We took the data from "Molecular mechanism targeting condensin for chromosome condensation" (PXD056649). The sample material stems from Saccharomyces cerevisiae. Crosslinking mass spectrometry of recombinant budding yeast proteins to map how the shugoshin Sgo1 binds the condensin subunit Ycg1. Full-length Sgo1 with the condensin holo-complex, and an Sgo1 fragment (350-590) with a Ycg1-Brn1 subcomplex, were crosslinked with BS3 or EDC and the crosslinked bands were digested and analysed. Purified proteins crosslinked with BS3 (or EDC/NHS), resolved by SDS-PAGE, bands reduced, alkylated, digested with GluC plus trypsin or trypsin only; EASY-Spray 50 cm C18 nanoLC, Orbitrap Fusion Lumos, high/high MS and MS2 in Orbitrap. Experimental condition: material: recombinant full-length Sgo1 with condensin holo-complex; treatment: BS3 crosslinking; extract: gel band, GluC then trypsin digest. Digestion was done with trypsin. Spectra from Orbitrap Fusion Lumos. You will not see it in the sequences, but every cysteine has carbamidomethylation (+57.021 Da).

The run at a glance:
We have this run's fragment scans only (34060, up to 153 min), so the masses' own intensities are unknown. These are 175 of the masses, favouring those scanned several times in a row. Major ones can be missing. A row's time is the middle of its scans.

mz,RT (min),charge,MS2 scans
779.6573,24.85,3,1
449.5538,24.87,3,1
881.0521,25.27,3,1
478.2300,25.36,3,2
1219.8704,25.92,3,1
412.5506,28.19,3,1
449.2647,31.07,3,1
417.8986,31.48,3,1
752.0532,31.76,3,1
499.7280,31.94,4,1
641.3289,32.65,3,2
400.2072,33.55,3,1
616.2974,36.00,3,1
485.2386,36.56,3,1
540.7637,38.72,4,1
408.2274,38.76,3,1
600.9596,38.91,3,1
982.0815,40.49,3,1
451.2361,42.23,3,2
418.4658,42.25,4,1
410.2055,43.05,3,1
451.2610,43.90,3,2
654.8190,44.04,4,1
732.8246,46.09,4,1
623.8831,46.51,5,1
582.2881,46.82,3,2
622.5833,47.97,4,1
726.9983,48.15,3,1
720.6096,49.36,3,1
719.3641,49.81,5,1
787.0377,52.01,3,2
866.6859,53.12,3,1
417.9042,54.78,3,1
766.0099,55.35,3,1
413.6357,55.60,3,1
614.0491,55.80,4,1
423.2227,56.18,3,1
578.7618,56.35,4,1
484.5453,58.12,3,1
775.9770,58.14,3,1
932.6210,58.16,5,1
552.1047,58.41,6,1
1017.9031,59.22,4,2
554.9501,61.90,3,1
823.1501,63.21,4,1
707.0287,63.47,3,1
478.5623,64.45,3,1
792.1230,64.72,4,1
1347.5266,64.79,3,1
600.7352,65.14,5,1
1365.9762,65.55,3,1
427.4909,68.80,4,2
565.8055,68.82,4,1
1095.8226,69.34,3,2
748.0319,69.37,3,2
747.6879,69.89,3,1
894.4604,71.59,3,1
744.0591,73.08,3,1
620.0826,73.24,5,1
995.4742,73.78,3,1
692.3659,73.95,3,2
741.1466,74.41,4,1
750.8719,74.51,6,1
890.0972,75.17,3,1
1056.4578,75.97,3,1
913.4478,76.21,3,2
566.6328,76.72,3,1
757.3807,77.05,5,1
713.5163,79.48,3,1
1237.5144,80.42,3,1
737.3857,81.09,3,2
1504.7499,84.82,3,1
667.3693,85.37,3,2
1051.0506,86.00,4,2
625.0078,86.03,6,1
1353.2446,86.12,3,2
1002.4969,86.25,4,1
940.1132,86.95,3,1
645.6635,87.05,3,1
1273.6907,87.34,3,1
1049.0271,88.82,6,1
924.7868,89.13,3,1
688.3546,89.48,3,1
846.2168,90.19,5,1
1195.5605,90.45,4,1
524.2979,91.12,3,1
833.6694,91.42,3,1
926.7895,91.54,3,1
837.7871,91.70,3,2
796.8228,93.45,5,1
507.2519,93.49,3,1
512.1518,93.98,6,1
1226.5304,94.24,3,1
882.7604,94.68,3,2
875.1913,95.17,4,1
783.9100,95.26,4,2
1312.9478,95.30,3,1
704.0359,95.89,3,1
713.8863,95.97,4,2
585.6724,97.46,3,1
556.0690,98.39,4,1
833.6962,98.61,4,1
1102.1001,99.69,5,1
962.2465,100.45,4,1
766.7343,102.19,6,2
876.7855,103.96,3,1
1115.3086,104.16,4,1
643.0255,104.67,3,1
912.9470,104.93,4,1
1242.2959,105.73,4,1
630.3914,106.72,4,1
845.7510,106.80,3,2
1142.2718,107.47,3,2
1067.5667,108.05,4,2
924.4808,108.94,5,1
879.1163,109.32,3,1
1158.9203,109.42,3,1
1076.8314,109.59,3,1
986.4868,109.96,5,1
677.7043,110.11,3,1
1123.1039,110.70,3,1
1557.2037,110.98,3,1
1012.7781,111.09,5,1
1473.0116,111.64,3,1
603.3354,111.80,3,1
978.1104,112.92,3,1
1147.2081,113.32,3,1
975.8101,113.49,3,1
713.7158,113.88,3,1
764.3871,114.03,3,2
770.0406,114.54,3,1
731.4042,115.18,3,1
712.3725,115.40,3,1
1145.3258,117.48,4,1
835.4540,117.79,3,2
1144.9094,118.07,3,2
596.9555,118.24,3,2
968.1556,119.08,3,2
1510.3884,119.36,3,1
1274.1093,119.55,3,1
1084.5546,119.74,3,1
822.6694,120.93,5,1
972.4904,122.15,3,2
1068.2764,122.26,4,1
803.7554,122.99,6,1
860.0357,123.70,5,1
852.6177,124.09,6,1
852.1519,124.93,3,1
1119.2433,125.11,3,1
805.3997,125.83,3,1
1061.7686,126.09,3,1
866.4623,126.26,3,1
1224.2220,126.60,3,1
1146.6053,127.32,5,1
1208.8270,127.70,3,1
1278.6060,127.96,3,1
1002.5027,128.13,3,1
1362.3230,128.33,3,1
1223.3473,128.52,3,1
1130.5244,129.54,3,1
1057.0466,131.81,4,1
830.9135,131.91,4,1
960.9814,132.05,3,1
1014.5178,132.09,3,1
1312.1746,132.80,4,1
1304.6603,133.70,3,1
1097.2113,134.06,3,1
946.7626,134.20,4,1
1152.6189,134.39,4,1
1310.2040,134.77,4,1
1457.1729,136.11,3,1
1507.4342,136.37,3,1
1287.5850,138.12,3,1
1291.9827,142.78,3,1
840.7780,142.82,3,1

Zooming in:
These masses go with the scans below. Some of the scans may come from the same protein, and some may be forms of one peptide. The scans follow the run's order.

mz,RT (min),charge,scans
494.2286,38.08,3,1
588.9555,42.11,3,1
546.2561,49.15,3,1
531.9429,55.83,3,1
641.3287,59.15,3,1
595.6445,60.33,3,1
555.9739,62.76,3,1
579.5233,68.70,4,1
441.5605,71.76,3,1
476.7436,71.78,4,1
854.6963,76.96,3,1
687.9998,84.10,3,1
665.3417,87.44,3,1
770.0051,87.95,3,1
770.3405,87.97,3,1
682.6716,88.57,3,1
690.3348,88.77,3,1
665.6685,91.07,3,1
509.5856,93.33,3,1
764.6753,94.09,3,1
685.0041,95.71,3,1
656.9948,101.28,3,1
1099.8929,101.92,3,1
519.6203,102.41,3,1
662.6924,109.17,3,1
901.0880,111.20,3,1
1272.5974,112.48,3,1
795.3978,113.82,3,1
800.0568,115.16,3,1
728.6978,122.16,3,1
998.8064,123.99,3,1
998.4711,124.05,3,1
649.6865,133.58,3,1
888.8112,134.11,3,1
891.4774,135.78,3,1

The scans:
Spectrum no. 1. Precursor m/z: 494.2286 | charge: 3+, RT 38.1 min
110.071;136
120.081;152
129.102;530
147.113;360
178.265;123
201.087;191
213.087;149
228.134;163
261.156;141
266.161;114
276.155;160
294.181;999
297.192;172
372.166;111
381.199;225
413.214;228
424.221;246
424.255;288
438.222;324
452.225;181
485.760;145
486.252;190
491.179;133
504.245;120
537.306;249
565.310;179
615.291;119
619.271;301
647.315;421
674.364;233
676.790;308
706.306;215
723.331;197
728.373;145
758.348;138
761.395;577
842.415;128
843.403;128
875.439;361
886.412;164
Best hit: KPDYDSQSFHKE
Match confidence: 99%
Lower-ranked matches: none close
Protein: RNA-binding protein RMD9-like, mitochondrial (YBR238C, P38330) (or a close relative)
Annotation: 110.071 imm. H, 120.081 imm. F, 276.155 y2, 372.166 internal SFH, 413.214 y3, 491.179 internal PDYD, 504.245 b4, 619.271 b5, 647.315 y5, 676.790 y11(2+), 706.306 b6, 758.348 y6-NH3

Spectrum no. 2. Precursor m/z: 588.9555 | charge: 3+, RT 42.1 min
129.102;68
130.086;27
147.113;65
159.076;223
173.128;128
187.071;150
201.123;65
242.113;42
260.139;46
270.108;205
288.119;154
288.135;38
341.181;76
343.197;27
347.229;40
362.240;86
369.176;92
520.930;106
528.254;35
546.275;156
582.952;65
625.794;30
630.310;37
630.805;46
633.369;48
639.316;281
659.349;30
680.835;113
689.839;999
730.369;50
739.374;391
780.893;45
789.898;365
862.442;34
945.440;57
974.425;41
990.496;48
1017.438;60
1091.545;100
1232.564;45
Best hit: DATVTWTQNDRDSKK
Match confidence: 99%
Lower-ranked matches: none close
Protein: RNA-binding protein RMD9-like, mitochondrial (YBR238C, P38330)
Annotation: 129.102 y1-H2O, 130.086 y1-NH3, 147.113 y1, 159.076 a2, 173.128 internal TV-CO, 187.071 b2, 201.123 internal TV, 260.139 internal TW-CO, 270.108 b3-H2O, 288.119 b3, 288.135 internal TW, 362.240 y3, 369.176 b4-H2O, 546.275 y9(2+), 582.952 precursor-H2O(3+), 630.310 y10-H2O(2+), 630.805 y10-NH3(2+), 633.369 y5, 639.316 y10(2+), 680.835 y11-H2O(2+), 689.839 y11(2+), 730.369 y12-H2O(2+), 739.374 y12(2+), 780.893 y13-H2O(2+), 789.898 y13(2+), 862.442 y7, 990.496 y8, 1091.545 y9

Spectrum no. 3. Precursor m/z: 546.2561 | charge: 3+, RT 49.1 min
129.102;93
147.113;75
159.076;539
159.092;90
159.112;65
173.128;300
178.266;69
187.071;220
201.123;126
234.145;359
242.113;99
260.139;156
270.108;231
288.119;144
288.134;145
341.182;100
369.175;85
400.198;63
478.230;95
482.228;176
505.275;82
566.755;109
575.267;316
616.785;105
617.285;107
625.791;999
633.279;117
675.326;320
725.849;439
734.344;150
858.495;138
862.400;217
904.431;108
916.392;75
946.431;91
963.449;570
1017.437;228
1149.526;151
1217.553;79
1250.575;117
Against scan 2, the neutral mass is about 128.10 Da lighter. The peaks in common include that scan's b2, b3 and y1. Shifted by that mass: scan 2's y3 to 234.145 (y2 here), y5 to 505.275 (y4 here), y7 to 734.344 (y6 here), y8 to 862.400 (y7 here), y9 to 963.449 (y8 here).
Best hit: DATVTWTQNDRDSK
Match confidence: 99%
Lower-ranked matches: none close
Protein: RNA-binding protein RMD9-like, mitochondrial (YBR238C, P38330)
Annotation: 129.102 y1-H2O, 147.113 y1, 159.076 a2, 159.092 imm. W, 173.128 internal TV-CO, 187.071 b2, 201.123 internal TV, 234.145 y2, 260.139 internal TW-CO, 270.108 b3-H2O, 288.119 b3, 288.134 internal TW, 369.175 b4-H2O, 482.228 y8(2+), 505.275 y4, 566.755 y9-NH3(2+), 575.267 y9(2+), 616.785 y10-H2O(2+), 617.285 y10-H2O(2+) M+1, 625.791 y10(2+), 675.326 y11(2+), 725.849 y12(2+), 734.344 y6, 862.400 y7, 946.431 y8-NH3, 963.449 y8, 1149.526 y9, 1250.575 y10

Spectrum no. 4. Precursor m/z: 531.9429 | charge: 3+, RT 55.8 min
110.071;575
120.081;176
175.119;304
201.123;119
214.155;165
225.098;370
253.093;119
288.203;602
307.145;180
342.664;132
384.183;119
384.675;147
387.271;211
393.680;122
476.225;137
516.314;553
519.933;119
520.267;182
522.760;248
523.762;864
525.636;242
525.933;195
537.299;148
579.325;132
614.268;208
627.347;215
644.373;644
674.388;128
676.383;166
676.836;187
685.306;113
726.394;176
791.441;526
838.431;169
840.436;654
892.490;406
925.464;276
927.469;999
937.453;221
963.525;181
Best hit: QIHDHATFQEVLR
Match confidence: 99%
Lower-ranked matches: none close
Protein: RQC trigger complex helicase SLH1 (SLH1, P53327)
Annotation: 110.071 imm. H, 120.081 imm. F, 175.119 y1, 214.155 a2, 225.098 internal HD-CO, 253.093 internal HD, 288.203 y2, 307.145 b5-H2O(2+), 342.664 b6-H2O(2+), 387.271 y3, 393.680 b7-NH3(2+), 476.225 b4-H2O, 516.314 y4, 614.268 b5-NH3, 627.347 y5-NH3, 644.373 y5, 676.836 y11(2+), 685.306 b6-NH3, 791.441 y6, 892.490 y7, 963.525 y8

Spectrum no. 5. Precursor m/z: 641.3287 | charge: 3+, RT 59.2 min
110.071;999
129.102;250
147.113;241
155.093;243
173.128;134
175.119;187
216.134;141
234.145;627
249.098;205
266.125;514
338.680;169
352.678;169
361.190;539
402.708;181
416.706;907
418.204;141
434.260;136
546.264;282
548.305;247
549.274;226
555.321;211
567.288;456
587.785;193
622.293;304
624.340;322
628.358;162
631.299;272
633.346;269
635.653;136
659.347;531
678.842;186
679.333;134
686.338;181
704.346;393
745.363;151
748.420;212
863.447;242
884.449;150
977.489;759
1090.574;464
Best hit: HQSITHQINDSINSISK
Match confidence: 99%
Lower-ranked matches: none close
Protein: Protein ECM30 (ECM30, Q06673)
Annotation: 110.071 imm. H, 129.102 y1-H2O, 147.113 y1, 216.134 y2-H2O, 234.145 y2, 249.098 b2-NH3, 266.125 b2, 352.678 b6(2+), 416.706 b7(2+), 434.260 y4, 548.305 y5, 549.274 b5-H2O, 567.288 b5, 587.785 b10(2+), 622.293 b11-H2O(2+), 631.299 b11(2+), 635.653 precursor-NH3(3+), 678.842 b12-H2O(2+), 679.333 b12-NH3(2+), 686.338 b6-H2O, 704.346 b6, 748.420 y7, 863.447 y8, 884.449 y16-NH3(2+), 977.489 y9, 1090.574 y10

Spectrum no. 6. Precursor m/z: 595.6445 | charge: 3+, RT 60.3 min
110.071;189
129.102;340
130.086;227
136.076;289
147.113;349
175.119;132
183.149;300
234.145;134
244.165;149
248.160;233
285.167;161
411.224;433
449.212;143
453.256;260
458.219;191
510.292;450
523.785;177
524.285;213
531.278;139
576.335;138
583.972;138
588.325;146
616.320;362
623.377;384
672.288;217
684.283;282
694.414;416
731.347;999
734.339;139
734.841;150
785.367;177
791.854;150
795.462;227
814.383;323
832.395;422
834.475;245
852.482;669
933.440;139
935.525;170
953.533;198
Best hit: AGRPAYDTTGTAIVYTK
Match confidence: 99%
Lower-ranked matches: none close
Protein: RQC trigger complex helicase SLH1 (SLH1, P53327)
Annotation: 129.102 y1-H2O, 130.086 y1-NH3, 136.076 imm. Y, 147.113 y1, 248.160 y2, 285.167 b3, 411.224 y3, 453.256 b5, 458.219 b9-H2O(2+), 510.292 y4, 588.325 a6, 616.320 b6, 623.377 y5, 694.414 y6, 731.347 b7, 795.462 y7, 814.383 b8-H2O, 832.395 b8, 834.475 y8-H2O, 852.482 y8, 933.440 b9, 935.525 y9-H2O, 953.533 y9

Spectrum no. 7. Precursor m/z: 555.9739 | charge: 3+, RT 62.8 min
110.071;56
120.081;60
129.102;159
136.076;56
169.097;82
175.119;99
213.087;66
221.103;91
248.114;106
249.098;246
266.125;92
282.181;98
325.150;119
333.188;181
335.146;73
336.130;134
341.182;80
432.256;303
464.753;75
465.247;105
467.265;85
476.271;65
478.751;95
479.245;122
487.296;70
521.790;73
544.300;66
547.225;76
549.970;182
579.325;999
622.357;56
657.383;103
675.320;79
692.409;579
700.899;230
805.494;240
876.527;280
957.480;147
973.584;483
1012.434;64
Best hit: QHSPDKPALIFVASR
Match confidence: 99%
Lower-ranked matches: none close
Protein: RQC trigger complex helicase SLH1 (SLH1, P53327)
Annotation: 110.071 imm. H, 120.081 imm. F, 169.097 internal PA, 175.119 y1, 213.087 internal PD, 248.114 b2-H2O, 249.098 b2-NH3, 266.125 b2, 282.181 internal PAL, 333.188 y3, 335.146 b3-H2O, 336.130 b3-NH3, 341.182 internal PDK, 432.256 y4, 478.751 b9-H2O(2+), 479.245 b9-NH3(2+), 487.296 y9(2+), 544.300 b10(2+), 547.225 b5-H2O, 549.970 precursor-H2O(3+), 579.325 y5, 622.357 internal PDKPAL, 657.383 y12(2+), 675.320 b6-H2O, 692.409 y6, 700.899 y13(2+), 805.494 y7, 876.527 y8, 957.480 b9-NH3, 973.584 y9

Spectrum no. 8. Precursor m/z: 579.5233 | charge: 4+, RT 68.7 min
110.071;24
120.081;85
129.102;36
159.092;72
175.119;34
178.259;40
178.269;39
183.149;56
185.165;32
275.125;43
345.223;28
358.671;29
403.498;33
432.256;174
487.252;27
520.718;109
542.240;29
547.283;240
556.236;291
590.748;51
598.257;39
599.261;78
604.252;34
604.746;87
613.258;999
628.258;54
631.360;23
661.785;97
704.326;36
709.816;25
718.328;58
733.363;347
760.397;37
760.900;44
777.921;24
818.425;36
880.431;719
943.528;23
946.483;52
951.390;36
Best hit: HHSEHPNSNANPLFWDSIGR
Match confidence: 99%
Lower-ranked matches: none close
Protein: RNA-binding protein RMD9-like, mitochondrial (YBR238C, P38330)
Annotation: 110.071 imm. H, 120.081 imm. F, 159.092 imm. W, 175.119 y1, 275.125 b2, 345.223 y3, 358.671 y6-NH3(2+), 432.256 y4, 520.718 b9(2+), 547.283 y5, 556.236 b10(2+), 598.257 internal PNSNAN, 604.252 b11-H2O(2+), 604.746 b11-NH3(2+), 613.258 b11(2+), 628.258 b5, 661.785 b12(2+), 709.816 b13-NH3(2+), 718.328 b13(2+), 733.363 y6, 880.431 y7

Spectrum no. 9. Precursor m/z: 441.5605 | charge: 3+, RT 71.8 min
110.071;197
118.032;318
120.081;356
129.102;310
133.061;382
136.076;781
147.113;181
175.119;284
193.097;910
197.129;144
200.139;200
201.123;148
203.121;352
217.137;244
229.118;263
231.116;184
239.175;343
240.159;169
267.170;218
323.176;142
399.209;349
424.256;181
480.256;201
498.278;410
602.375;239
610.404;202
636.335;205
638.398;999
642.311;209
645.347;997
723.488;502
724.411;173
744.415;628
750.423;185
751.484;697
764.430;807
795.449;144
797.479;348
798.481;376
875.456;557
Best hit: GYQVMVFVHSR
Match confidence: 99%
Lower-ranked matches: none close
Protein: RQC trigger complex helicase SLH1 (SLH1, P53327)
Annotation: 110.071 imm. H, 120.081 imm. F, 136.076 imm. Y, 175.119 y1, 193.097 a2, 323.176 y5(2+), 399.209 y3, 498.278 y4, 645.347 y5, 744.415 y6, 875.456 y7

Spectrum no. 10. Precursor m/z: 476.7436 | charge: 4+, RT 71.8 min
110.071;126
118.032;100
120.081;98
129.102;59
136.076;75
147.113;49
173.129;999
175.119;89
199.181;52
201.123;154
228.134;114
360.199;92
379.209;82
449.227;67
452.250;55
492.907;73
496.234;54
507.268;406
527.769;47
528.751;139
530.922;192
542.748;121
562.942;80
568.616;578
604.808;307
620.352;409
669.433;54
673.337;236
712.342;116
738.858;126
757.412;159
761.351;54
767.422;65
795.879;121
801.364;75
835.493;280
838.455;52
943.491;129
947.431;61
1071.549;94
Best hit: SLLNMHHQWHLFANR
Match confidence: 99%
Lower-ranked matches: none close
Protein: Protein ECM30 (ECM30, Q06673)
Annotation: 110.071 imm. H, 120.081 imm. F, 173.129 a2, 175.119 y1, 201.123 b2, 228.134 internal LN, 360.199 y3, 379.209 y6(2+), 449.227 y10(3+), 492.907 y11(3+), 496.234 internal LNMH, 507.268 y4, 527.769 y8-NH3(2+), 530.922 y12(3+), 568.616 y13(3+), 604.808 y9(2+), 620.352 y5, 673.337 y10(2+), 738.858 y11(2+), 757.412 y6, 795.879 y12(2+), 943.491 y7, 1071.549 y8

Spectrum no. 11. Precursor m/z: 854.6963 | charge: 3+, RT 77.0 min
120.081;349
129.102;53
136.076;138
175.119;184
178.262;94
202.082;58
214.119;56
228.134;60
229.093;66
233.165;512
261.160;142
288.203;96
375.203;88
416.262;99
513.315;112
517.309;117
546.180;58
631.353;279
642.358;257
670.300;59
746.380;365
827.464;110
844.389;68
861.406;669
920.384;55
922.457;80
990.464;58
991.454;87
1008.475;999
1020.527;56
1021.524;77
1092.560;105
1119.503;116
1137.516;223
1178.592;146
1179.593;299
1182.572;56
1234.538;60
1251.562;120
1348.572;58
Best hit: FINSDNDNYNNNEFDDNTQLR
Match confidence: 99%
Lower-ranked matches: none close
Protein: Protein ECM30 (ECM30, Q06673)
Annotation: 120.081 imm. F, 136.076 imm. Y, 175.119 y1, 202.082 internal NS, 228.134 internal IN, 229.093 internal NN, 233.165 a2, 261.160 b2, 288.203 y2, 375.203 b3, 416.262 y3, 517.309 y4, 631.353 y5, 746.380 y6, 861.406 y7, 990.464 y8-H2O, 991.454 y8-NH3, 1008.475 y8, 1119.503 y9-H2O, 1137.516 y9, 1234.538 y10-NH3, 1251.562 y10, 1348.572 y11-NH3

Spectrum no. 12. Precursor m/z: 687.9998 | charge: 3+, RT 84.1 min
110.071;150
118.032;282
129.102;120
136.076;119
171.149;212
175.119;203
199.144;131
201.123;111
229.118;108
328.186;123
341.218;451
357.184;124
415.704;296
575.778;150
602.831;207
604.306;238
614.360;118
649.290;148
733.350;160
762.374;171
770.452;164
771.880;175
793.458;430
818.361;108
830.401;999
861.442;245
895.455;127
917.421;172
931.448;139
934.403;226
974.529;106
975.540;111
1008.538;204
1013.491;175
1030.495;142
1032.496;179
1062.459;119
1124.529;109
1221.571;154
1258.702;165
Best hit: AM(+15.99)GLYHDLLTTPELNSDR
Match confidence: 90%
Lower-ranked matches: none close
Protein: RNA-binding protein RMD9-like, mitochondrial (YBR238C, P38330)
Annotation: 110.071 imm. H, 136.076 imm. Y, 175.119 y1, 415.704 y7(2+), 604.306 y5, 733.350 y6, 830.401 y7, 917.421 b8, 931.448 y8, 1030.495 b9, 1032.496 y9

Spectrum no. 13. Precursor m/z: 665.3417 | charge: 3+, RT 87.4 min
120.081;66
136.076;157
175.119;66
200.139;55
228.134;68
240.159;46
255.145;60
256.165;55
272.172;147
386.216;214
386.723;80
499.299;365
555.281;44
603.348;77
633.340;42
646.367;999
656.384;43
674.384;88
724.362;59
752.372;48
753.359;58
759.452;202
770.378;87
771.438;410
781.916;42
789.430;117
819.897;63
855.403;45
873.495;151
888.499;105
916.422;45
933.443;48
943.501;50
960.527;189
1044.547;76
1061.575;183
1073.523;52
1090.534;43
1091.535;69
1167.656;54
Best hit: AAINGQNTYTSNIFLNPR
Match confidence: 99%
Lower-ranked matches: none close
Protein: RNA-binding protein RMD9-like, mitochondrial (YBR238C, P38330)
Annotation: 120.081 imm. F, 136.076 imm. Y, 175.119 y1, 200.139 internal IN-CO, 228.134 internal IN, 255.145 y2-NH3, 256.165 b3, 272.172 y2, 386.216 y3, 499.299 y4, 646.367 y5, 752.372 b8-H2O, 753.359 b8-NH3, 759.452 y6, 770.378 b8, 873.495 y7, 916.422 b9-NH3, 933.443 b9, 943.501 y8-NH3, 960.527 y8, 1044.547 y9-NH3, 1061.575 y9

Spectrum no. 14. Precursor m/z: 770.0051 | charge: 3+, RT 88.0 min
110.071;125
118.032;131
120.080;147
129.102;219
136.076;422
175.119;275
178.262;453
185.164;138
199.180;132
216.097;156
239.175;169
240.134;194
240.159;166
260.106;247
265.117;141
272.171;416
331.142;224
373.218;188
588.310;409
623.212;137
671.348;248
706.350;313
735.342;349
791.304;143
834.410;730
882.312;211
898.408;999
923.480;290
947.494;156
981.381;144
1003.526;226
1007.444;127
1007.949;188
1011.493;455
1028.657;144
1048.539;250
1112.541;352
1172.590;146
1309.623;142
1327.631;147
Best hit: VCAFEDCVSQTLYM(+15.99)SQTPR
Match confidence: 99%
Lower-ranked matches: none close
Protein: RNA-binding protein RMD9-like, mitochondrial (YBR238C, P38330)
Annotation: 120.080 imm. F, 136.076 imm. Y, 175.119 y1, 216.097 internal SQ, 260.106 b2, 272.171 y2, 331.142 b3, 373.218 y3, 588.310 y5, 671.348 y6-CH4SO, 735.342 y6, 834.410 y7-CH4SO, 882.312 b7, 898.408 y7, 947.494 y8-CH4SO, 981.381 b8, 1011.493 y8, 1048.539 y9-CH4SO, 1112.541 y9, 1309.623 y11-H2O, 1327.631 y11

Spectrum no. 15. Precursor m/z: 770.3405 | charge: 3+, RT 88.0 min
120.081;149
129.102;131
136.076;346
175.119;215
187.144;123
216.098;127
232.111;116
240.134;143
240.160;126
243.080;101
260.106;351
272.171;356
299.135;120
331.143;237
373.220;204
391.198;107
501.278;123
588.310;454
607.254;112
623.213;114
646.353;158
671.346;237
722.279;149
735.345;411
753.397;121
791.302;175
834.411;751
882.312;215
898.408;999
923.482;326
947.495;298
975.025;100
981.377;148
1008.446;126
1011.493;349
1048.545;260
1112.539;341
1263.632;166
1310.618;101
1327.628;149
Best hit: VCAFEDCVSQTLYM(+15.99)SQTPR isolated at M+1
Match confidence: 99%
Lower-ranked matches: none close
Protein: RNA-binding protein RMD9-like, mitochondrial (YBR238C, P38330)
Annotation: 120.081 imm. F, 136.076 imm. Y, 175.119 y1, 216.098 internal SQ, 232.111 a2, 260.106 b2, 272.171 y2, 331.143 b3, 373.220 y3, 501.278 y4, 588.310 y5, 607.254 b5, 671.346 y6-CH4SO, 722.279 b6, 735.345 y6, 834.411 y7-CH4SO, 882.312 b7, 898.408 y7, 947.495 y8-CH4SO, 981.377 b8, 1011.493 y8, 1048.545 y9-CH4SO, 1112.539 y9, 1263.632 y11-CH4SO, 1327.628 y11

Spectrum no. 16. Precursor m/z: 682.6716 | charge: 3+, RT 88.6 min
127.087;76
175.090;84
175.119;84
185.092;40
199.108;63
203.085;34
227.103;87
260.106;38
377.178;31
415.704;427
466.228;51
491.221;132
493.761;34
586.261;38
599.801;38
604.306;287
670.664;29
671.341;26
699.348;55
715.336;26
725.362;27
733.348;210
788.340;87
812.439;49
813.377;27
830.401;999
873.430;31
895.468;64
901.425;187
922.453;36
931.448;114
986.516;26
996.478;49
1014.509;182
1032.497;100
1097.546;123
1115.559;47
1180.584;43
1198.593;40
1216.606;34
Compared with scan 12, this peptide measures about 15.98 Da lighter. Recurring here: scan 12's y1, y5, y6, y7, y7(2+), y8 and y9. Moved by the same mass: scan 12's b8 to 901.425, b9 to 1014.509.
Best hit: AMGLYHDLLTTPELNSDR
Match confidence: 99%
Lower-ranked matches: none close
Protein: RNA-binding protein RMD9-like, mitochondrial (YBR238C, P38330)
Annotation: 175.090 a2, 175.119 y1, 199.108 internal TP, 203.085 b2, 227.103 internal PE, 260.106 b3, 377.178 y3, 415.704 y7(2+), 466.228 y8(2+), 491.221 y4, 599.801 b11-H2O(2+), 604.306 y5, 715.336 y6-H2O, 733.348 y6, 788.340 b7, 813.377 y7-NH3, 830.401 y7, 873.430 a8, 901.425 b8, 931.448 y8, 986.516 a9, 1014.509 b9, 1032.497 y9, 1097.546 b10-H2O, 1115.559 b10, 1198.593 b11-H2O, 1216.606 b11

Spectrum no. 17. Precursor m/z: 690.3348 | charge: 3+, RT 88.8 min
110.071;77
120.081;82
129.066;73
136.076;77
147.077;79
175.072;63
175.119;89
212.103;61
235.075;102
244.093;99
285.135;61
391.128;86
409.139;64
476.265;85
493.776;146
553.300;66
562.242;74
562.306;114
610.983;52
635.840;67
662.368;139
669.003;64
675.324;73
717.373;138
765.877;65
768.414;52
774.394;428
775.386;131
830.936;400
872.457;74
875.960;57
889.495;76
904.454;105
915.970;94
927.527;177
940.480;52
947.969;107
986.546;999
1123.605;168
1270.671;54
Best hit: SSSM(+15.99)INYFHPNLSVGMIR
Match confidence: 99%
Lower-ranked matches: none close
Protein: RNA-binding protein RMD9-like, mitochondrial (YBR238C, P38330)
Annotation: 110.071 imm. H, 120.081 imm. F, 136.076 imm. Y, 147.077 a2, 175.072 b2, 175.119 y1, 212.103 internal PN, 235.075 internal SM(+15.99), 244.093 b3-H2O, 285.135 internal FH, 391.128 b4-H2O, 409.139 b4, 476.265 y4, 493.776 y9(2+), 553.300 y10-H2O(2+), 562.242 internal NYFH, 562.306 y10(2+), 635.840 y11(2+), 662.368 y6, 669.003 precursor-CH4SO(3+), 717.373 y12(2+), 765.877 y13-NH3(2+), 774.394 y13(2+), 830.936 y14(2+), 872.457 y15-CH4SO(2+), 889.495 y8, 904.454 y15(2+), 915.970 y16-CH4SO(2+), 947.969 y16(2+), 986.546 y9, 1123.605 y10, 1270.671 y11

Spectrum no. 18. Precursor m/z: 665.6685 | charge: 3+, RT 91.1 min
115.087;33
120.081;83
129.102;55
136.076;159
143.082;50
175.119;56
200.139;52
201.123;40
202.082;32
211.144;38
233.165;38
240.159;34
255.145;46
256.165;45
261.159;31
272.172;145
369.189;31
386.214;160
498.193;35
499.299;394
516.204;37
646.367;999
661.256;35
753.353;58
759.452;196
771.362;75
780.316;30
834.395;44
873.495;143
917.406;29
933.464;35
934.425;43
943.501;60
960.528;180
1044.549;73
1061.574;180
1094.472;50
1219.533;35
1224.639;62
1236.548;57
Relative to scan 13, the neutral mass is about 0.98 Da heavier. Shared peaks include that scan's y2, y3, y4, y5, y6, y7, y8 and y9. Shifted by that mass: scan 13's b8 to 771.362, b9 to 934.425.
Best hit: AAIN(+0.98)GQNTYTSNIFLNPR
Match confidence: 75%
Lower-ranked matches: AAINGQN(+0.98)TYTSNIFLNPR - 10%; AAINGQ(+0.98)NTYTSNIFLNPR - 10%
Protein: RNA-binding protein RMD9-like, mitochondrial (YBR238C, P38330)
Annotation for the first candidate: 115.087 a2, 120.081 imm. F, 136.076 imm. Y, 143.082 b2, 175.119 y1, 202.082 internal SN, 233.165 internal IF-CO, 255.145 y2-NH3, 256.165 b3, 261.159 internal IF, 272.172 y2, 369.189 y3-NH3, 386.214 y3, 499.299 y4, 646.367 y5, 753.353 b8-H2O, 759.452 y6, 771.362 b8, 873.495 y7, 917.406 b9-NH3, 934.425 b9, 943.501 y8-NH3, 960.528 y8, 1044.549 y9-NH3, 1061.574 y9, 1219.533 b12-NH3, 1224.639 y10, 1236.548 b12

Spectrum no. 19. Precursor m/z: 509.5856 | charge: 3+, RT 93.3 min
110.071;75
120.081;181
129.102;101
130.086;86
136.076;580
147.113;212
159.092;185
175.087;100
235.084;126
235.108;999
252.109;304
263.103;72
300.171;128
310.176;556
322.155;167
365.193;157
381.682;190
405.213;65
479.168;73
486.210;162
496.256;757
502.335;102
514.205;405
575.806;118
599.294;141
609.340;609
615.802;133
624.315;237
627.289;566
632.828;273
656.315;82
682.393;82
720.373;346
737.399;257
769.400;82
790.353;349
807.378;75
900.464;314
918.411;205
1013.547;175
Best hit: DFNHIYQIWYK
Match confidence: 99%
Lower-ranked matches: none close
Protein: RNA-binding protein RMD9-like, mitochondrial (YBR238C, P38330)
Annotation: 110.071 imm. H, 120.081 imm. F, 129.102 y1-H2O, 130.086 y1-NH3, 136.076 imm. Y, 147.113 y1, 159.092 imm. W, 235.108 a2, 252.109 internal NH, 263.103 b2, 300.171 internal IW, 310.176 y2, 365.193 internal NHI, 405.213 internal IYQ, 486.210 a4, 496.256 y3, 514.205 b4, 575.806 y8(2+), 599.294 a5, 609.340 y4, 624.315 y9-NH3(2+), 627.289 b5, 632.828 y9(2+), 720.373 y5-NH3, 737.399 y5, 790.353 b6, 900.464 y6, 918.411 b7, 1013.547 y7

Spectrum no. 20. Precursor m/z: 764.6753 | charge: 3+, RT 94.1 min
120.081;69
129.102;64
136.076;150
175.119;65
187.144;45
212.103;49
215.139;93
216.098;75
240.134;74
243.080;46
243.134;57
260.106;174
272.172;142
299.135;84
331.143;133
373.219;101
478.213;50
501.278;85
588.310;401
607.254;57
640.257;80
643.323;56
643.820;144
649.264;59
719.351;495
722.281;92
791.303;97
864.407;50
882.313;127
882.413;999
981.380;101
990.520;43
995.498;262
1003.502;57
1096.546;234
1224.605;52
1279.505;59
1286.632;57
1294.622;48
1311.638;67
Compared with scan 14, the neutral mass is about 15.99 Da lighter. The peaks in common include that scan's b2, b3, b7, b8, y1, y2, y3 and y5. Shifted by that mass: that scan's y6 to 719.351, y7 to 882.413, y8 to 995.498, y9 to 1096.546, y11 to 1311.638.
Best hit: VCAFEDCVSQTLYMSQTPR
Match confidence: 99%
Lower-ranked matches: none close
Protein: RNA-binding protein RMD9-like, mitochondrial (YBR238C, P38330)
Annotation: 120.081 imm. F, 136.076 imm. Y, 175.119 y1, 187.144 internal TL-CO, 215.139 internal TL, 216.098 internal SQ, 260.106 b2, 272.172 y2, 331.143 b3, 373.219 y3, 478.213 b4, 501.278 y4, 588.310 y5, 607.254 b5, 719.351 y6, 722.281 b6, 864.407 y7-H2O, 882.313 b7, 882.413 y7, 981.380 b8, 995.498 y8, 1096.546 y9, 1224.605 y10, 1279.505 b11-H2O, 1311.638 y11

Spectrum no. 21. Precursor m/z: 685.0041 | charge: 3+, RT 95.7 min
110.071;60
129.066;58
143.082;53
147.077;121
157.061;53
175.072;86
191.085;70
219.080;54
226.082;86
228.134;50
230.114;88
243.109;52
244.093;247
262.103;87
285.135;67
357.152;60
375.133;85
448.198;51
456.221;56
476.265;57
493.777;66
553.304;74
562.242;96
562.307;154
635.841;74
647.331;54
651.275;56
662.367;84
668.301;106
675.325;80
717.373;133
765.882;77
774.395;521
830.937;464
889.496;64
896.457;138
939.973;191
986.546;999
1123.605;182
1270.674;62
Compared with scan 17, this peptide measures about 15.99 Da lighter. Shared peaks include that scan's y9(2+), y10, y10(2+), y11, y11(2+), y12(2+), y13(2+) and y14(2+). Moved by the same mass, divided by the ion's charge: that scan's y15(2+) to 896.457, y16(2+) to 939.973.
Best hit: SSSMINYFHPNLSVGMIR
Match confidence: 99%
Lower-ranked matches: none close
Protein: RNA-binding protein RMD9-like, mitochondrial (YBR238C, P38330)
Annotation: 110.071 imm. H, 147.077 a2, 157.061 b2-H2O, 175.072 b2, 191.085 internal SM-CO, 219.080 internal SM, 228.134 internal IN, 244.093 b3-H2O, 262.103 b3, 285.135 internal FH, 375.133 b4-H2O, 448.198 internal YFH, 476.265 y4, 493.777 y9(2+), 553.304 y10-H2O(2+), 562.242 internal NYFH, 562.307 y10(2+), 635.841 y11(2+), 662.367 y6, 717.373 y12(2+), 765.882 y13-NH3(2+), 774.395 y13(2+), 830.937 y14(2+), 889.496 y8, 896.457 y15(2+), 939.973 y16(2+), 986.546 y9, 1123.605 y10, 1270.674 y11

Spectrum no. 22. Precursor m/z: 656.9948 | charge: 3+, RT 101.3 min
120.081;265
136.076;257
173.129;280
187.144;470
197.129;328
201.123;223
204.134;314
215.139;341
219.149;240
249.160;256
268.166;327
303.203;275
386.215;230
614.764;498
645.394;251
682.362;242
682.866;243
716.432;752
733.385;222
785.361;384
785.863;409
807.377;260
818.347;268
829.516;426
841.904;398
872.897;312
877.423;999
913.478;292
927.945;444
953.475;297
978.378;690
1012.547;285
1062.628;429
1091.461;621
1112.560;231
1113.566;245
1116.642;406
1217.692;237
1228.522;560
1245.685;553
Best hit: LTALDLIHLCGMEDNPR isolated at M+1
Match confidence: 99%
Lower-ranked matches: none close
Protein: RQC trigger complex helicase SLH1 (SLH1, P53327)
Annotation: 187.144 a2, 197.129 b2-H2O, 215.139 b2, 268.166 b3-H2O, 386.215 y3, 614.764 y10(2+), 785.361 y13(2+), 785.863 y13(2+) M+1, 818.347 y7, 841.904 y14(2+), 877.423 y15(2+), 927.945 y16(2+), 978.378 y8, 1091.461 y9, 1228.522 y10

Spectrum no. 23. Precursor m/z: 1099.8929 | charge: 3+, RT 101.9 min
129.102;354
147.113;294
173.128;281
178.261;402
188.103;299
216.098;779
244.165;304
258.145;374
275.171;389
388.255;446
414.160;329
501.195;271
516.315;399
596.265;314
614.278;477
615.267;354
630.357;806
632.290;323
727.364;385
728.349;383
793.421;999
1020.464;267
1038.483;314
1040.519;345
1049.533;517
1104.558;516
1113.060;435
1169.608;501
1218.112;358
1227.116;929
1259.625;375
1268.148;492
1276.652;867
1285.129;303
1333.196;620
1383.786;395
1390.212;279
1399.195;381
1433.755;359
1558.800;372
Best hit: ESSQSMIRIIGLSATLPNFM(+15.99)DVADFLGVNR
Match confidence: 50%
Lower-ranked matches: ESSQSM(+15.99)IRIIGLSATLPNFMDVADFLGVNR - 10%; other - 40%
Protein: RQC trigger complex helicase SLH1 (SLH1, P53327), if the peptide is right
Annotation for the first candidate: 414.160 b4-H2O, 501.195 b5-H2O, 1268.148 y23(2+), 1390.212 y25(2+), 1433.755 y26(2+)

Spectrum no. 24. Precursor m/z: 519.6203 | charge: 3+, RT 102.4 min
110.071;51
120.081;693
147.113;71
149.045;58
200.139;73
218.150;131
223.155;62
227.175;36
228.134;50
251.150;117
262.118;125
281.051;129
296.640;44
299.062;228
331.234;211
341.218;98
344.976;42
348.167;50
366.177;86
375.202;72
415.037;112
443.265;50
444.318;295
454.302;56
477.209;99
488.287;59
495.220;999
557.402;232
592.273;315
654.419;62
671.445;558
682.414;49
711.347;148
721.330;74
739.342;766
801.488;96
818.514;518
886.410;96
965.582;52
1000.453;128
Best hit: HIDEPFFNIILAK
Match confidence: 99%
Lower-ranked matches: none close
Protein: RNA-binding protein RMD9-like, mitochondrial (YBR238C, P38330)
Annotation: 110.071 imm. H, 120.081 imm. F, 147.113 y1, 200.139 y2-H2O, 218.150 y2, 223.155 a2, 227.175 internal II, 228.134 internal NI, 251.150 b2, 262.118 internal FN, 296.640 b5(2+), 331.234 y3, 341.218 internal NII, 348.167 b3-H2O, 366.177 b3, 375.202 internal FNI, 444.318 y4, 454.302 internal NIIL, 477.209 b4-H2O, 488.287 internal FNII, 495.220 b4, 557.402 y5, 592.273 b5, 654.419 y6-NH3, 671.445 y6, 711.347 a6, 721.330 b6-H2O, 739.342 b6, 801.488 y7-NH3, 818.514 y7, 886.410 b7, 965.582 y8, 1000.453 b8

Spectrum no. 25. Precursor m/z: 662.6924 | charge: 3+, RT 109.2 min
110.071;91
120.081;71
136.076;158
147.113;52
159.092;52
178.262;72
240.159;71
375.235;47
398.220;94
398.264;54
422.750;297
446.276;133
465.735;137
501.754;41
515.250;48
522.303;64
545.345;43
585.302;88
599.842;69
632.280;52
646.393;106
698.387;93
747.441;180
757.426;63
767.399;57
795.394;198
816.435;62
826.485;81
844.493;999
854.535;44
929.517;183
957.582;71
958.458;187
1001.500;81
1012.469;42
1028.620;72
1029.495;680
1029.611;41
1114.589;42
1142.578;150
Best hit: FLHPNWYALPTTVWLK
Match confidence: 99%
Lower-ranked matches: none close
Protein: Chromatin structure-remodeling complex protein RSC58 (RSC58, Q07979)
Annotation: 110.071 imm. H, 120.081 imm. F, 136.076 imm. Y, 147.113 y1, 159.092 imm. W, 398.220 b3, 422.750 y7(2+), 446.276 y3, 515.250 b8(2+), 545.345 y4, 585.302 internal PTTVW, 632.280 internal PNWYA, 646.393 y5, 698.387 internal PTTVWL, 747.441 y6, 767.399 a6, 795.394 b6, 826.485 y7-H2O, 844.493 y7, 957.582 y8, 958.458 b7, 1001.500 a8, 1012.469 b8-NH3, 1028.620 y9, 1029.495 b8, 1114.589 a9, 1142.578 b9

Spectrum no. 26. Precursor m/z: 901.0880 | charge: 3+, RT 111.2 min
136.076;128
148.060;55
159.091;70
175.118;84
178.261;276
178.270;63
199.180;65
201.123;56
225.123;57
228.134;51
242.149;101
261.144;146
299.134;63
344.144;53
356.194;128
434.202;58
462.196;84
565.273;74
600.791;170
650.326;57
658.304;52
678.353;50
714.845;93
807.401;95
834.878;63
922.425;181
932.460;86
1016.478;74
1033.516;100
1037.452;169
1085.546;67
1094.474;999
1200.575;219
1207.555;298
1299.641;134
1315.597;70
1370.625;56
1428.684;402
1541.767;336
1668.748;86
Best hit: LQNLYNWTPSNYIGDDEIENFR
Match confidence: 99%
Lower-ranked matches: none close
Protein: Chromatin structure-remodeling complex protein RSC58 (RSC58, Q07979)
Annotation: 136.076 imm. Y, 159.091 imm. W, 175.118 y1, 225.123 b2-NH3, 228.134 internal NL, 242.149 b2, 299.134 internal PSN, 356.194 b3, 462.196 internal PSNY, 565.273 y4, 678.353 y5, 807.401 y6, 834.878 y14(2+), 922.425 y7, 932.460 b7, 1016.478 b8-NH3, 1033.516 b8, 1037.452 y8, 1094.474 y9, 1200.575 b10-NH3, 1207.555 y10, 1370.625 y11, 1668.748 y14

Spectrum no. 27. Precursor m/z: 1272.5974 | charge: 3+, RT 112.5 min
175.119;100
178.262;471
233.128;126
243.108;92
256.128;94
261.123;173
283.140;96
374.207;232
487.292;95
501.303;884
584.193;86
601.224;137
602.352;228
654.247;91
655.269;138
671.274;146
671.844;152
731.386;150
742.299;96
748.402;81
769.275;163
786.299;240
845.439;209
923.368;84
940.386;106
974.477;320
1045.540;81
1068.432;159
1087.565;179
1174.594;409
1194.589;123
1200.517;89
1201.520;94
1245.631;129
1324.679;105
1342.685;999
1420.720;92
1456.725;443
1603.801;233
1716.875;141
Best hit: GQNQNEDPGQENESPTPYLLFNPASLENETPGTVK isolated at M+1
Match confidence: 98%
Lower-ranked matches: none close
Protein: Protein ECM30 (ECM30, Q06673)
Annotation: 233.128 internal PY-CO, 243.108 internal QN, 256.128 internal PAS, 261.123 internal PY, 283.140 internal PGQ, 374.207 internal PYL, 487.292 internal PYLL, 501.303 y5, 602.352 y6, 654.247 b6-NH3, 655.269 internal PGQENE, 671.274 b6, 671.844 y13(2+), 731.386 y7, 748.402 internal PYLLFN, 769.275 b7-NH3, 786.299 b7, 845.439 y8, 974.477 y9, 1045.540 y19(2+), 1068.432 b10, 1087.565 y10, 1174.594 y11, 1245.631 y12, 1324.679 y13-H2O, 1342.685 y13, 1456.725 y14, 1603.801 y15, 1716.875 y16

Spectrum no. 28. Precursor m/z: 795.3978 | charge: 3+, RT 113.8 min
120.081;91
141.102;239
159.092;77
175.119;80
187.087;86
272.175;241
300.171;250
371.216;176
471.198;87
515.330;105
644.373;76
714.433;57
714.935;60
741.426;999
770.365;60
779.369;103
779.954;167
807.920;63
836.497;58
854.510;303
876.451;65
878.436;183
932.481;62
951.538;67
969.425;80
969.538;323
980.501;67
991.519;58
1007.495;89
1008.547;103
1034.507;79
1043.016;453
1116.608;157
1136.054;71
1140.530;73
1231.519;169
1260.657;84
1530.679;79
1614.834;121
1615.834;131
Best hit: LWAFDHPLCQFDLPENIIR
Match confidence: 99%
Lower-ranked matches: none close
Protein: RQC trigger complex helicase SLH1 (SLH1, P53327)
Annotation: 120.081 imm. F, 159.092 imm. W, 175.119 y1, 272.175 a2, 300.171 b2, 371.216 y6(2+), 471.198 internal AFDH, 515.330 y4, 644.373 y5, 741.426 y6, 770.365 b6, 807.920 y13(2+), 836.497 y7-H2O, 854.510 y7, 876.451 y14(2+), 969.538 y8, 980.501 b8, 1007.495 y16(2+), 1034.507 y17-NH3(2+), 1043.016 y17(2+), 1116.608 y9, 1136.054 y18(2+), 1140.530 b9, 1530.679 b12, 1614.834 y13, 1615.834 y13 M+1

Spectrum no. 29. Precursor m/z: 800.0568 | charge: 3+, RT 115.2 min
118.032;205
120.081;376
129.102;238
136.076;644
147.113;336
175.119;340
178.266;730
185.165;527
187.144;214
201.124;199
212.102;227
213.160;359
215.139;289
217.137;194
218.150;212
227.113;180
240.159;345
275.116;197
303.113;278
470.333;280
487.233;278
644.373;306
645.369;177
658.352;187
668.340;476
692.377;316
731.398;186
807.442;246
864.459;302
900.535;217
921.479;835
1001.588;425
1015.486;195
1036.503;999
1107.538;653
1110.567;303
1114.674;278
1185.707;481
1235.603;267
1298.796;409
Best hit: MLQTFNLNYYTNNLPNFYK
Match confidence: 60%
Lower-ranked matches: other - 40%
Protein: Protein ECM30 (ECM30, Q06673), if the peptide is right
Annotation: 120.081 imm. F, 129.102 y1-H2O, 136.076 imm. Y, 147.113 y1, 217.137 a2, 668.340 y5, 1107.538 b9-H2O, 1110.567 y9

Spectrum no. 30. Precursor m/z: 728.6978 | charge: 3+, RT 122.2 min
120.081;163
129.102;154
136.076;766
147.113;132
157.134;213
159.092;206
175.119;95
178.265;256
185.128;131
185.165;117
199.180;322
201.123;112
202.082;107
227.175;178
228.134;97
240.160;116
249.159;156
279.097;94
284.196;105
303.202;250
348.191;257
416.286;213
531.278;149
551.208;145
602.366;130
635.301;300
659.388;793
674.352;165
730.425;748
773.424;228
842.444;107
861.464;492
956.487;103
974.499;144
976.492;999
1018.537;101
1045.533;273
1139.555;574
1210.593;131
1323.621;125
Best hit: LLGMSTAVSNAYDMAGWLGVK
Match confidence: 99%
Lower-ranked matches: none close
Protein: RQC trigger complex helicase SLH1 (SLH1, P53327)
Annotation: 129.102 y1-H2O, 136.076 imm. Y, 147.113 y1, 159.092 imm. W, 199.180 a2, 202.082 internal SN, 227.175 b2, 279.097 internal YD, 284.196 b3, 303.202 y3, 416.286 y4, 602.366 y5, 659.388 y6, 674.352 b7, 730.425 y7, 773.424 b8, 842.444 b9-H2O, 861.464 y8, 956.487 b10-H2O, 974.499 b10, 976.492 y9, 1045.533 b11, 1139.555 y10, 1210.593 y11, 1323.621 b13

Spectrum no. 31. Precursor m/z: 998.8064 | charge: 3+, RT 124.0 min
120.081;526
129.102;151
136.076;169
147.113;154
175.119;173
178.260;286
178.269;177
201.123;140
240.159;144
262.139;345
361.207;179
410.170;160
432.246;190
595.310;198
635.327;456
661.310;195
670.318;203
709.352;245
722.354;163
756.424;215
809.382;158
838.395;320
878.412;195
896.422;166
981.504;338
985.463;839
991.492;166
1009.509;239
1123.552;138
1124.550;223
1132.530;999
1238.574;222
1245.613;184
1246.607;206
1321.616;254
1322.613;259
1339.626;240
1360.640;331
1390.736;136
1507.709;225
Best hit: NVNHGISSSLNDTFFDIFFENYAVDK isolated at M+1
Match confidence: 99%
Lower-ranked matches: none close
Protein: RNA-binding protein RMD9-like, mitochondrial (YBR238C, P38330)
Annotation: 120.081 imm. F, 129.102 y1-H2O, 136.076 imm. Y, 147.113 y1, 201.123 internal IS, 262.139 y2, 361.207 y3, 410.170 internal FFD, 432.246 y4, 595.310 y5, 635.327 b6, 661.310 b13-H2O(2+), 670.318 b13(2+), 709.352 y6, 722.354 b7, 809.382 b8, 838.395 y7, 878.412 y14(2+), 896.422 b9, 985.463 y8, 991.492 b10-H2O, 1009.509 b10, 1123.552 b11, 1124.550 b11 M+1, 1132.530 y9, 1238.574 b12, 1245.613 y10, 1246.607 y10 M+1, 1321.616 b13-H2O, 1322.613 b13-H2O M+1, 1339.626 b13, 1360.640 y11, 1507.709 y12

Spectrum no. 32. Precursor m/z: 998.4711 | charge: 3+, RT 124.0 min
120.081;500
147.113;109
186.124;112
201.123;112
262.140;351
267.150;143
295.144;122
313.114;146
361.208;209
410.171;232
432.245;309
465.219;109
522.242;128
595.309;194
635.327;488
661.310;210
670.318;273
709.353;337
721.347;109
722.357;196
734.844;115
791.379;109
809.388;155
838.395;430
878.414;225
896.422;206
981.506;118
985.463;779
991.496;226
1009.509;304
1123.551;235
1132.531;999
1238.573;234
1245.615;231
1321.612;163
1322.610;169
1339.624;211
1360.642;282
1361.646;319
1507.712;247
Best hit: NVNHGISSSLNDTFFDIFFENYAVDK
Match confidence: 99%
Lower-ranked matches: none close
Protein: RNA-binding protein RMD9-like, mitochondrial (YBR238C, P38330)
Annotation: 120.081 imm. F, 147.113 y1, 186.124 a2, 201.123 internal IS, 262.140 y2, 267.150 internal FF-CO, 295.144 internal FF, 361.208 y3, 410.171 internal FFD, 432.245 y4, 465.219 b4, 522.242 b5, 595.309 y5, 635.327 b6, 661.310 b13-H2O(2+), 670.318 b13(2+), 709.353 y6, 722.357 b7, 734.844 b14-H2O(2+), 791.379 b8-H2O, 809.388 b8, 838.395 y7, 878.414 y14(2+), 896.422 b9, 981.506 a10, 985.463 y8, 991.496 b10-H2O, 1009.509 b10, 1123.551 b11, 1132.531 y9, 1238.573 b12, 1245.615 y10, 1321.612 b13-H2O, 1322.610 b13-H2O M+1, 1339.624 b13, 1360.642 y11, 1361.646 y11 M+1, 1507.712 y12

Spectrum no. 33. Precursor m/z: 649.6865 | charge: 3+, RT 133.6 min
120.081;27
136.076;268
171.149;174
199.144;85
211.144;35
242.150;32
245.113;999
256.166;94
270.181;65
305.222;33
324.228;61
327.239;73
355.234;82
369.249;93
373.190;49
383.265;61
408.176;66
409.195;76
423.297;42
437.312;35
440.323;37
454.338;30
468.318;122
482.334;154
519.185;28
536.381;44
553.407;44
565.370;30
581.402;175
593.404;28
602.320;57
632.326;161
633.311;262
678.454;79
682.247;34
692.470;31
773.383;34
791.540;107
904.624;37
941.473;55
Best hit: VVGVILPILYDNGVSYPE
Match confidence: 99%
Lower-ranked matches: none close
Protein: RNA-binding protein RMD9-like, mitochondrial (YBR238C, P38330)
Annotation: 136.076 imm. Y, 171.149 a2, 199.144 b2, 211.144 internal LP, 245.113 y2, 256.166 b3, 270.181 internal GVI, 324.228 internal ILP, 327.239 a4, 355.234 b4, 369.249 internal VGVI, 383.265 internal GVIL, 408.176 y3, 423.297 internal VILP, 437.312 internal ILPI, 440.323 a5, 468.318 b5, 553.407 a6, 581.402 b6, 602.320 internal PILYD, 678.454 b7, 791.540 b8, 904.624 b9

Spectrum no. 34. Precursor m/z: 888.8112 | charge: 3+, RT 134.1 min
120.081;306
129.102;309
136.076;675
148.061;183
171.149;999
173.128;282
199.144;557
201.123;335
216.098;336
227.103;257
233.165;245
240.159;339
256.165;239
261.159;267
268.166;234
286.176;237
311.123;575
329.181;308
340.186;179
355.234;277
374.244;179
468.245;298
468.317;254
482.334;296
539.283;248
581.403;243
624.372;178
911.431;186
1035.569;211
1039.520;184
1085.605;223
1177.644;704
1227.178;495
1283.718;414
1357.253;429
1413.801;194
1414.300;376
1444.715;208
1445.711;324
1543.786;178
Compared with scan 33, the neutral mass is about 717.37 Da heavier. Shared peaks include scan 33's b2, b3, b4, b5 and b6.
Best hit: VVGVILPILYDNGVSYPEIQALYE
Match confidence: 90%
Lower-ranked matches: none close
Protein: RNA-binding protein RMD9-like, mitochondrial (YBR238C, P38330)
Annotation: 136.076 imm. Y, 148.061 y1, 171.149 a2, 199.144 b2, 256.165 b3, 311.123 y2, 340.186 internal PEI, 355.234 b4, 468.245 internal PEIQ, 468.317 b5, 539.283 internal PEIQA, 581.403 b6

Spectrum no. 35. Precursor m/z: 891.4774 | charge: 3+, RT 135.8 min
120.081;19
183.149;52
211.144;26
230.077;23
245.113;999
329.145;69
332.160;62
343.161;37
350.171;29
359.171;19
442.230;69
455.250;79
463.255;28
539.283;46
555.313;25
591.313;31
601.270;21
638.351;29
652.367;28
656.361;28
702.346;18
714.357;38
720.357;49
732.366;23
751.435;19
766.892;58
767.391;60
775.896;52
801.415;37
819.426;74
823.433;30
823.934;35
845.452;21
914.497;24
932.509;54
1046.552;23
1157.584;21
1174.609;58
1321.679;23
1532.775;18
Best hit: YSVLQEVLNQFQTLIVNDIPIPE
Match confidence: 99%
Lower-ranked matches: none close
Protein: RNA-binding protein RMD9-like, mitochondrial (YBR238C, P38330)
Annotation: 120.081 imm. F, 183.149 internal IP-CO, 211.144 internal IP, 230.077 internal ND, 245.113 y2, 329.145 internal VND, 332.160 b3-H2O, 343.161 internal NDI, 350.171 b3, 442.230 internal IVND, 455.250 y4, 463.255 b4, 591.313 b5, 702.346 b6-H2O, 720.357 b6, 801.415 b7-H2O, 819.426 b7, 914.497 b8-H2O, 932.509 b8, 1046.552 b9, 1157.584 b10-NH3, 1174.609 b10, 1321.679 b11, 1532.775 b13-H2O

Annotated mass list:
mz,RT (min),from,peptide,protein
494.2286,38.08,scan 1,KPDYDSQSFHKE,YBR238C (or a close relative)
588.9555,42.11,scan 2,DATVTWTQNDRDSKK,YBR238C
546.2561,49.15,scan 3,DATVTWTQNDRDSK,YBR238C
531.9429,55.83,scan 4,QIHDHATFQEVLR,SLH1
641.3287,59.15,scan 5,HQSITHQINDSINSISK,ECM30
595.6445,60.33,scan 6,AGRPAYDTTGTAIVYTK,SLH1
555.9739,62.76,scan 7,QHSPDKPALIFVASR,SLH1
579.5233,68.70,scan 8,HHSEHPNSNANPLFWDSIGR,YBR238C
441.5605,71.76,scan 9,GYQVMVFVHSR,SLH1
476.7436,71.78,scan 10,SLLNMHHQWHLFANR,ECM30
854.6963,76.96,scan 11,FINSDNDNYNNNEFDDNTQLR,ECM30
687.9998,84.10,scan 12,AM(+15.99)GLYHDLLTTPELNSDR,YBR238C
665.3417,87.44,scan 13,AAINGQNTYTSNIFLNPR,YBR238C
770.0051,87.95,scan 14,VCAFEDCVSQTLYM(+15.99)SQTPR,YBR238C
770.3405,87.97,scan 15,VCAFEDCVSQTLYM(+15.99)SQTPR isolated at M+1,YBR238C
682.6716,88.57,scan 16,AMGLYHDLLTTPELNSDR,YBR238C
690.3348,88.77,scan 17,SSSM(+15.99)INYFHPNLSVGMIR,YBR238C
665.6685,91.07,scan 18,AAIN(+0.98)GQNTYTSNIFLNPR (site uncertain),YBR238C
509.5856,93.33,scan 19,DFNHIYQIWYK,YBR238C
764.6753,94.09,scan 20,VCAFEDCVSQTLYMSQTPR,YBR238C
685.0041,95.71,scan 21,SSSMINYFHPNLSVGMIR,YBR238C
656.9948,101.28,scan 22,LTALDLIHLCGMEDNPR isolated at M+1,SLH1
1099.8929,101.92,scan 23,ESSQSMIRIIGLSATLPNFM(+15.99)DVADFLGVNR (uncertain),"SLH1, if the peptide is right"
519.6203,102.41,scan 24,HIDEPFFNIILAK,YBR238C
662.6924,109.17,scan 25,FLHPNWYALPTTVWLK,RSC58
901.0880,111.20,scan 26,LQNLYNWTPSNYIGDDEIENFR,RSC58
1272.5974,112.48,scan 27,GQNQNEDPGQENESPTPYLLFNPASLENETPGTVK isolated at M+1,ECM30
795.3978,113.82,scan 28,LWAFDHPLCQFDLPENIIR,SLH1
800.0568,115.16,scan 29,MLQTFNLNYYTNNLPNFYK (uncertain),"ECM30, if the peptide is right"
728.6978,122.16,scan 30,LLGMSTAVSNAYDMAGWLGVK,SLH1
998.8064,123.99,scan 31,NVNHGISSSLNDTFFDIFFENYAVDK isolated at M+1,YBR238C
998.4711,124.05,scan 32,NVNHGISSSLNDTFFDIFFENYAVDK,YBR238C
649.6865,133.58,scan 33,VVGVILPILYDNGVSYPE,YBR238C
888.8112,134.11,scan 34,VVGVILPILYDNGVSYPEIQALYE,YBR238C
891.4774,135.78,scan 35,YSVLQEVLNQFQTLIVNDIPIPE,YBR238C

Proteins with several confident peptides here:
- Scans 1, 2, 3, 8, 12, 13, 14, 15, 16, 17, 18, 19, 20, 21, 24, 31, 32, 33, 34 and 35: 14 peptides of RNA-binding protein RMD9-like, mitochondrial (YBR238C, P38330). These scans cover residues 143-161, 167-204, 229-240, 290-331, 333-350, 433-443, 451-476, 495-507, 583-597 and 700-722 of its 731 residues. 1 of the peptides could also come from a close relative.
- Scans 4, 6, 7, 9, 22, 28 and 30: 7 peptides of RQC trigger complex helicase SLH1 (SLH1, P53327). These scans cover residues 532-542, 937-955, 1299-1319, 1365-1379, 1384-1400, 1505-1521 and 1649-1661 of its 1967 residues. Scan 23 may belong here too.
- Scans 5, 10, 11 and 27: 4 peptides of Protein ECM30 (ECM30, Q06673). These scans cover residues 232-246, 739-755, 818-852 and 1246-1266 of its 1274 residues. Scan 29 may belong here too.
- Scans 25 and 26: 2 peptides of Chromatin structure-remodeling complex protein RSC58 (RSC58, Q07979). These scans cover residues 268-283 and 390-411 of its 502 residues.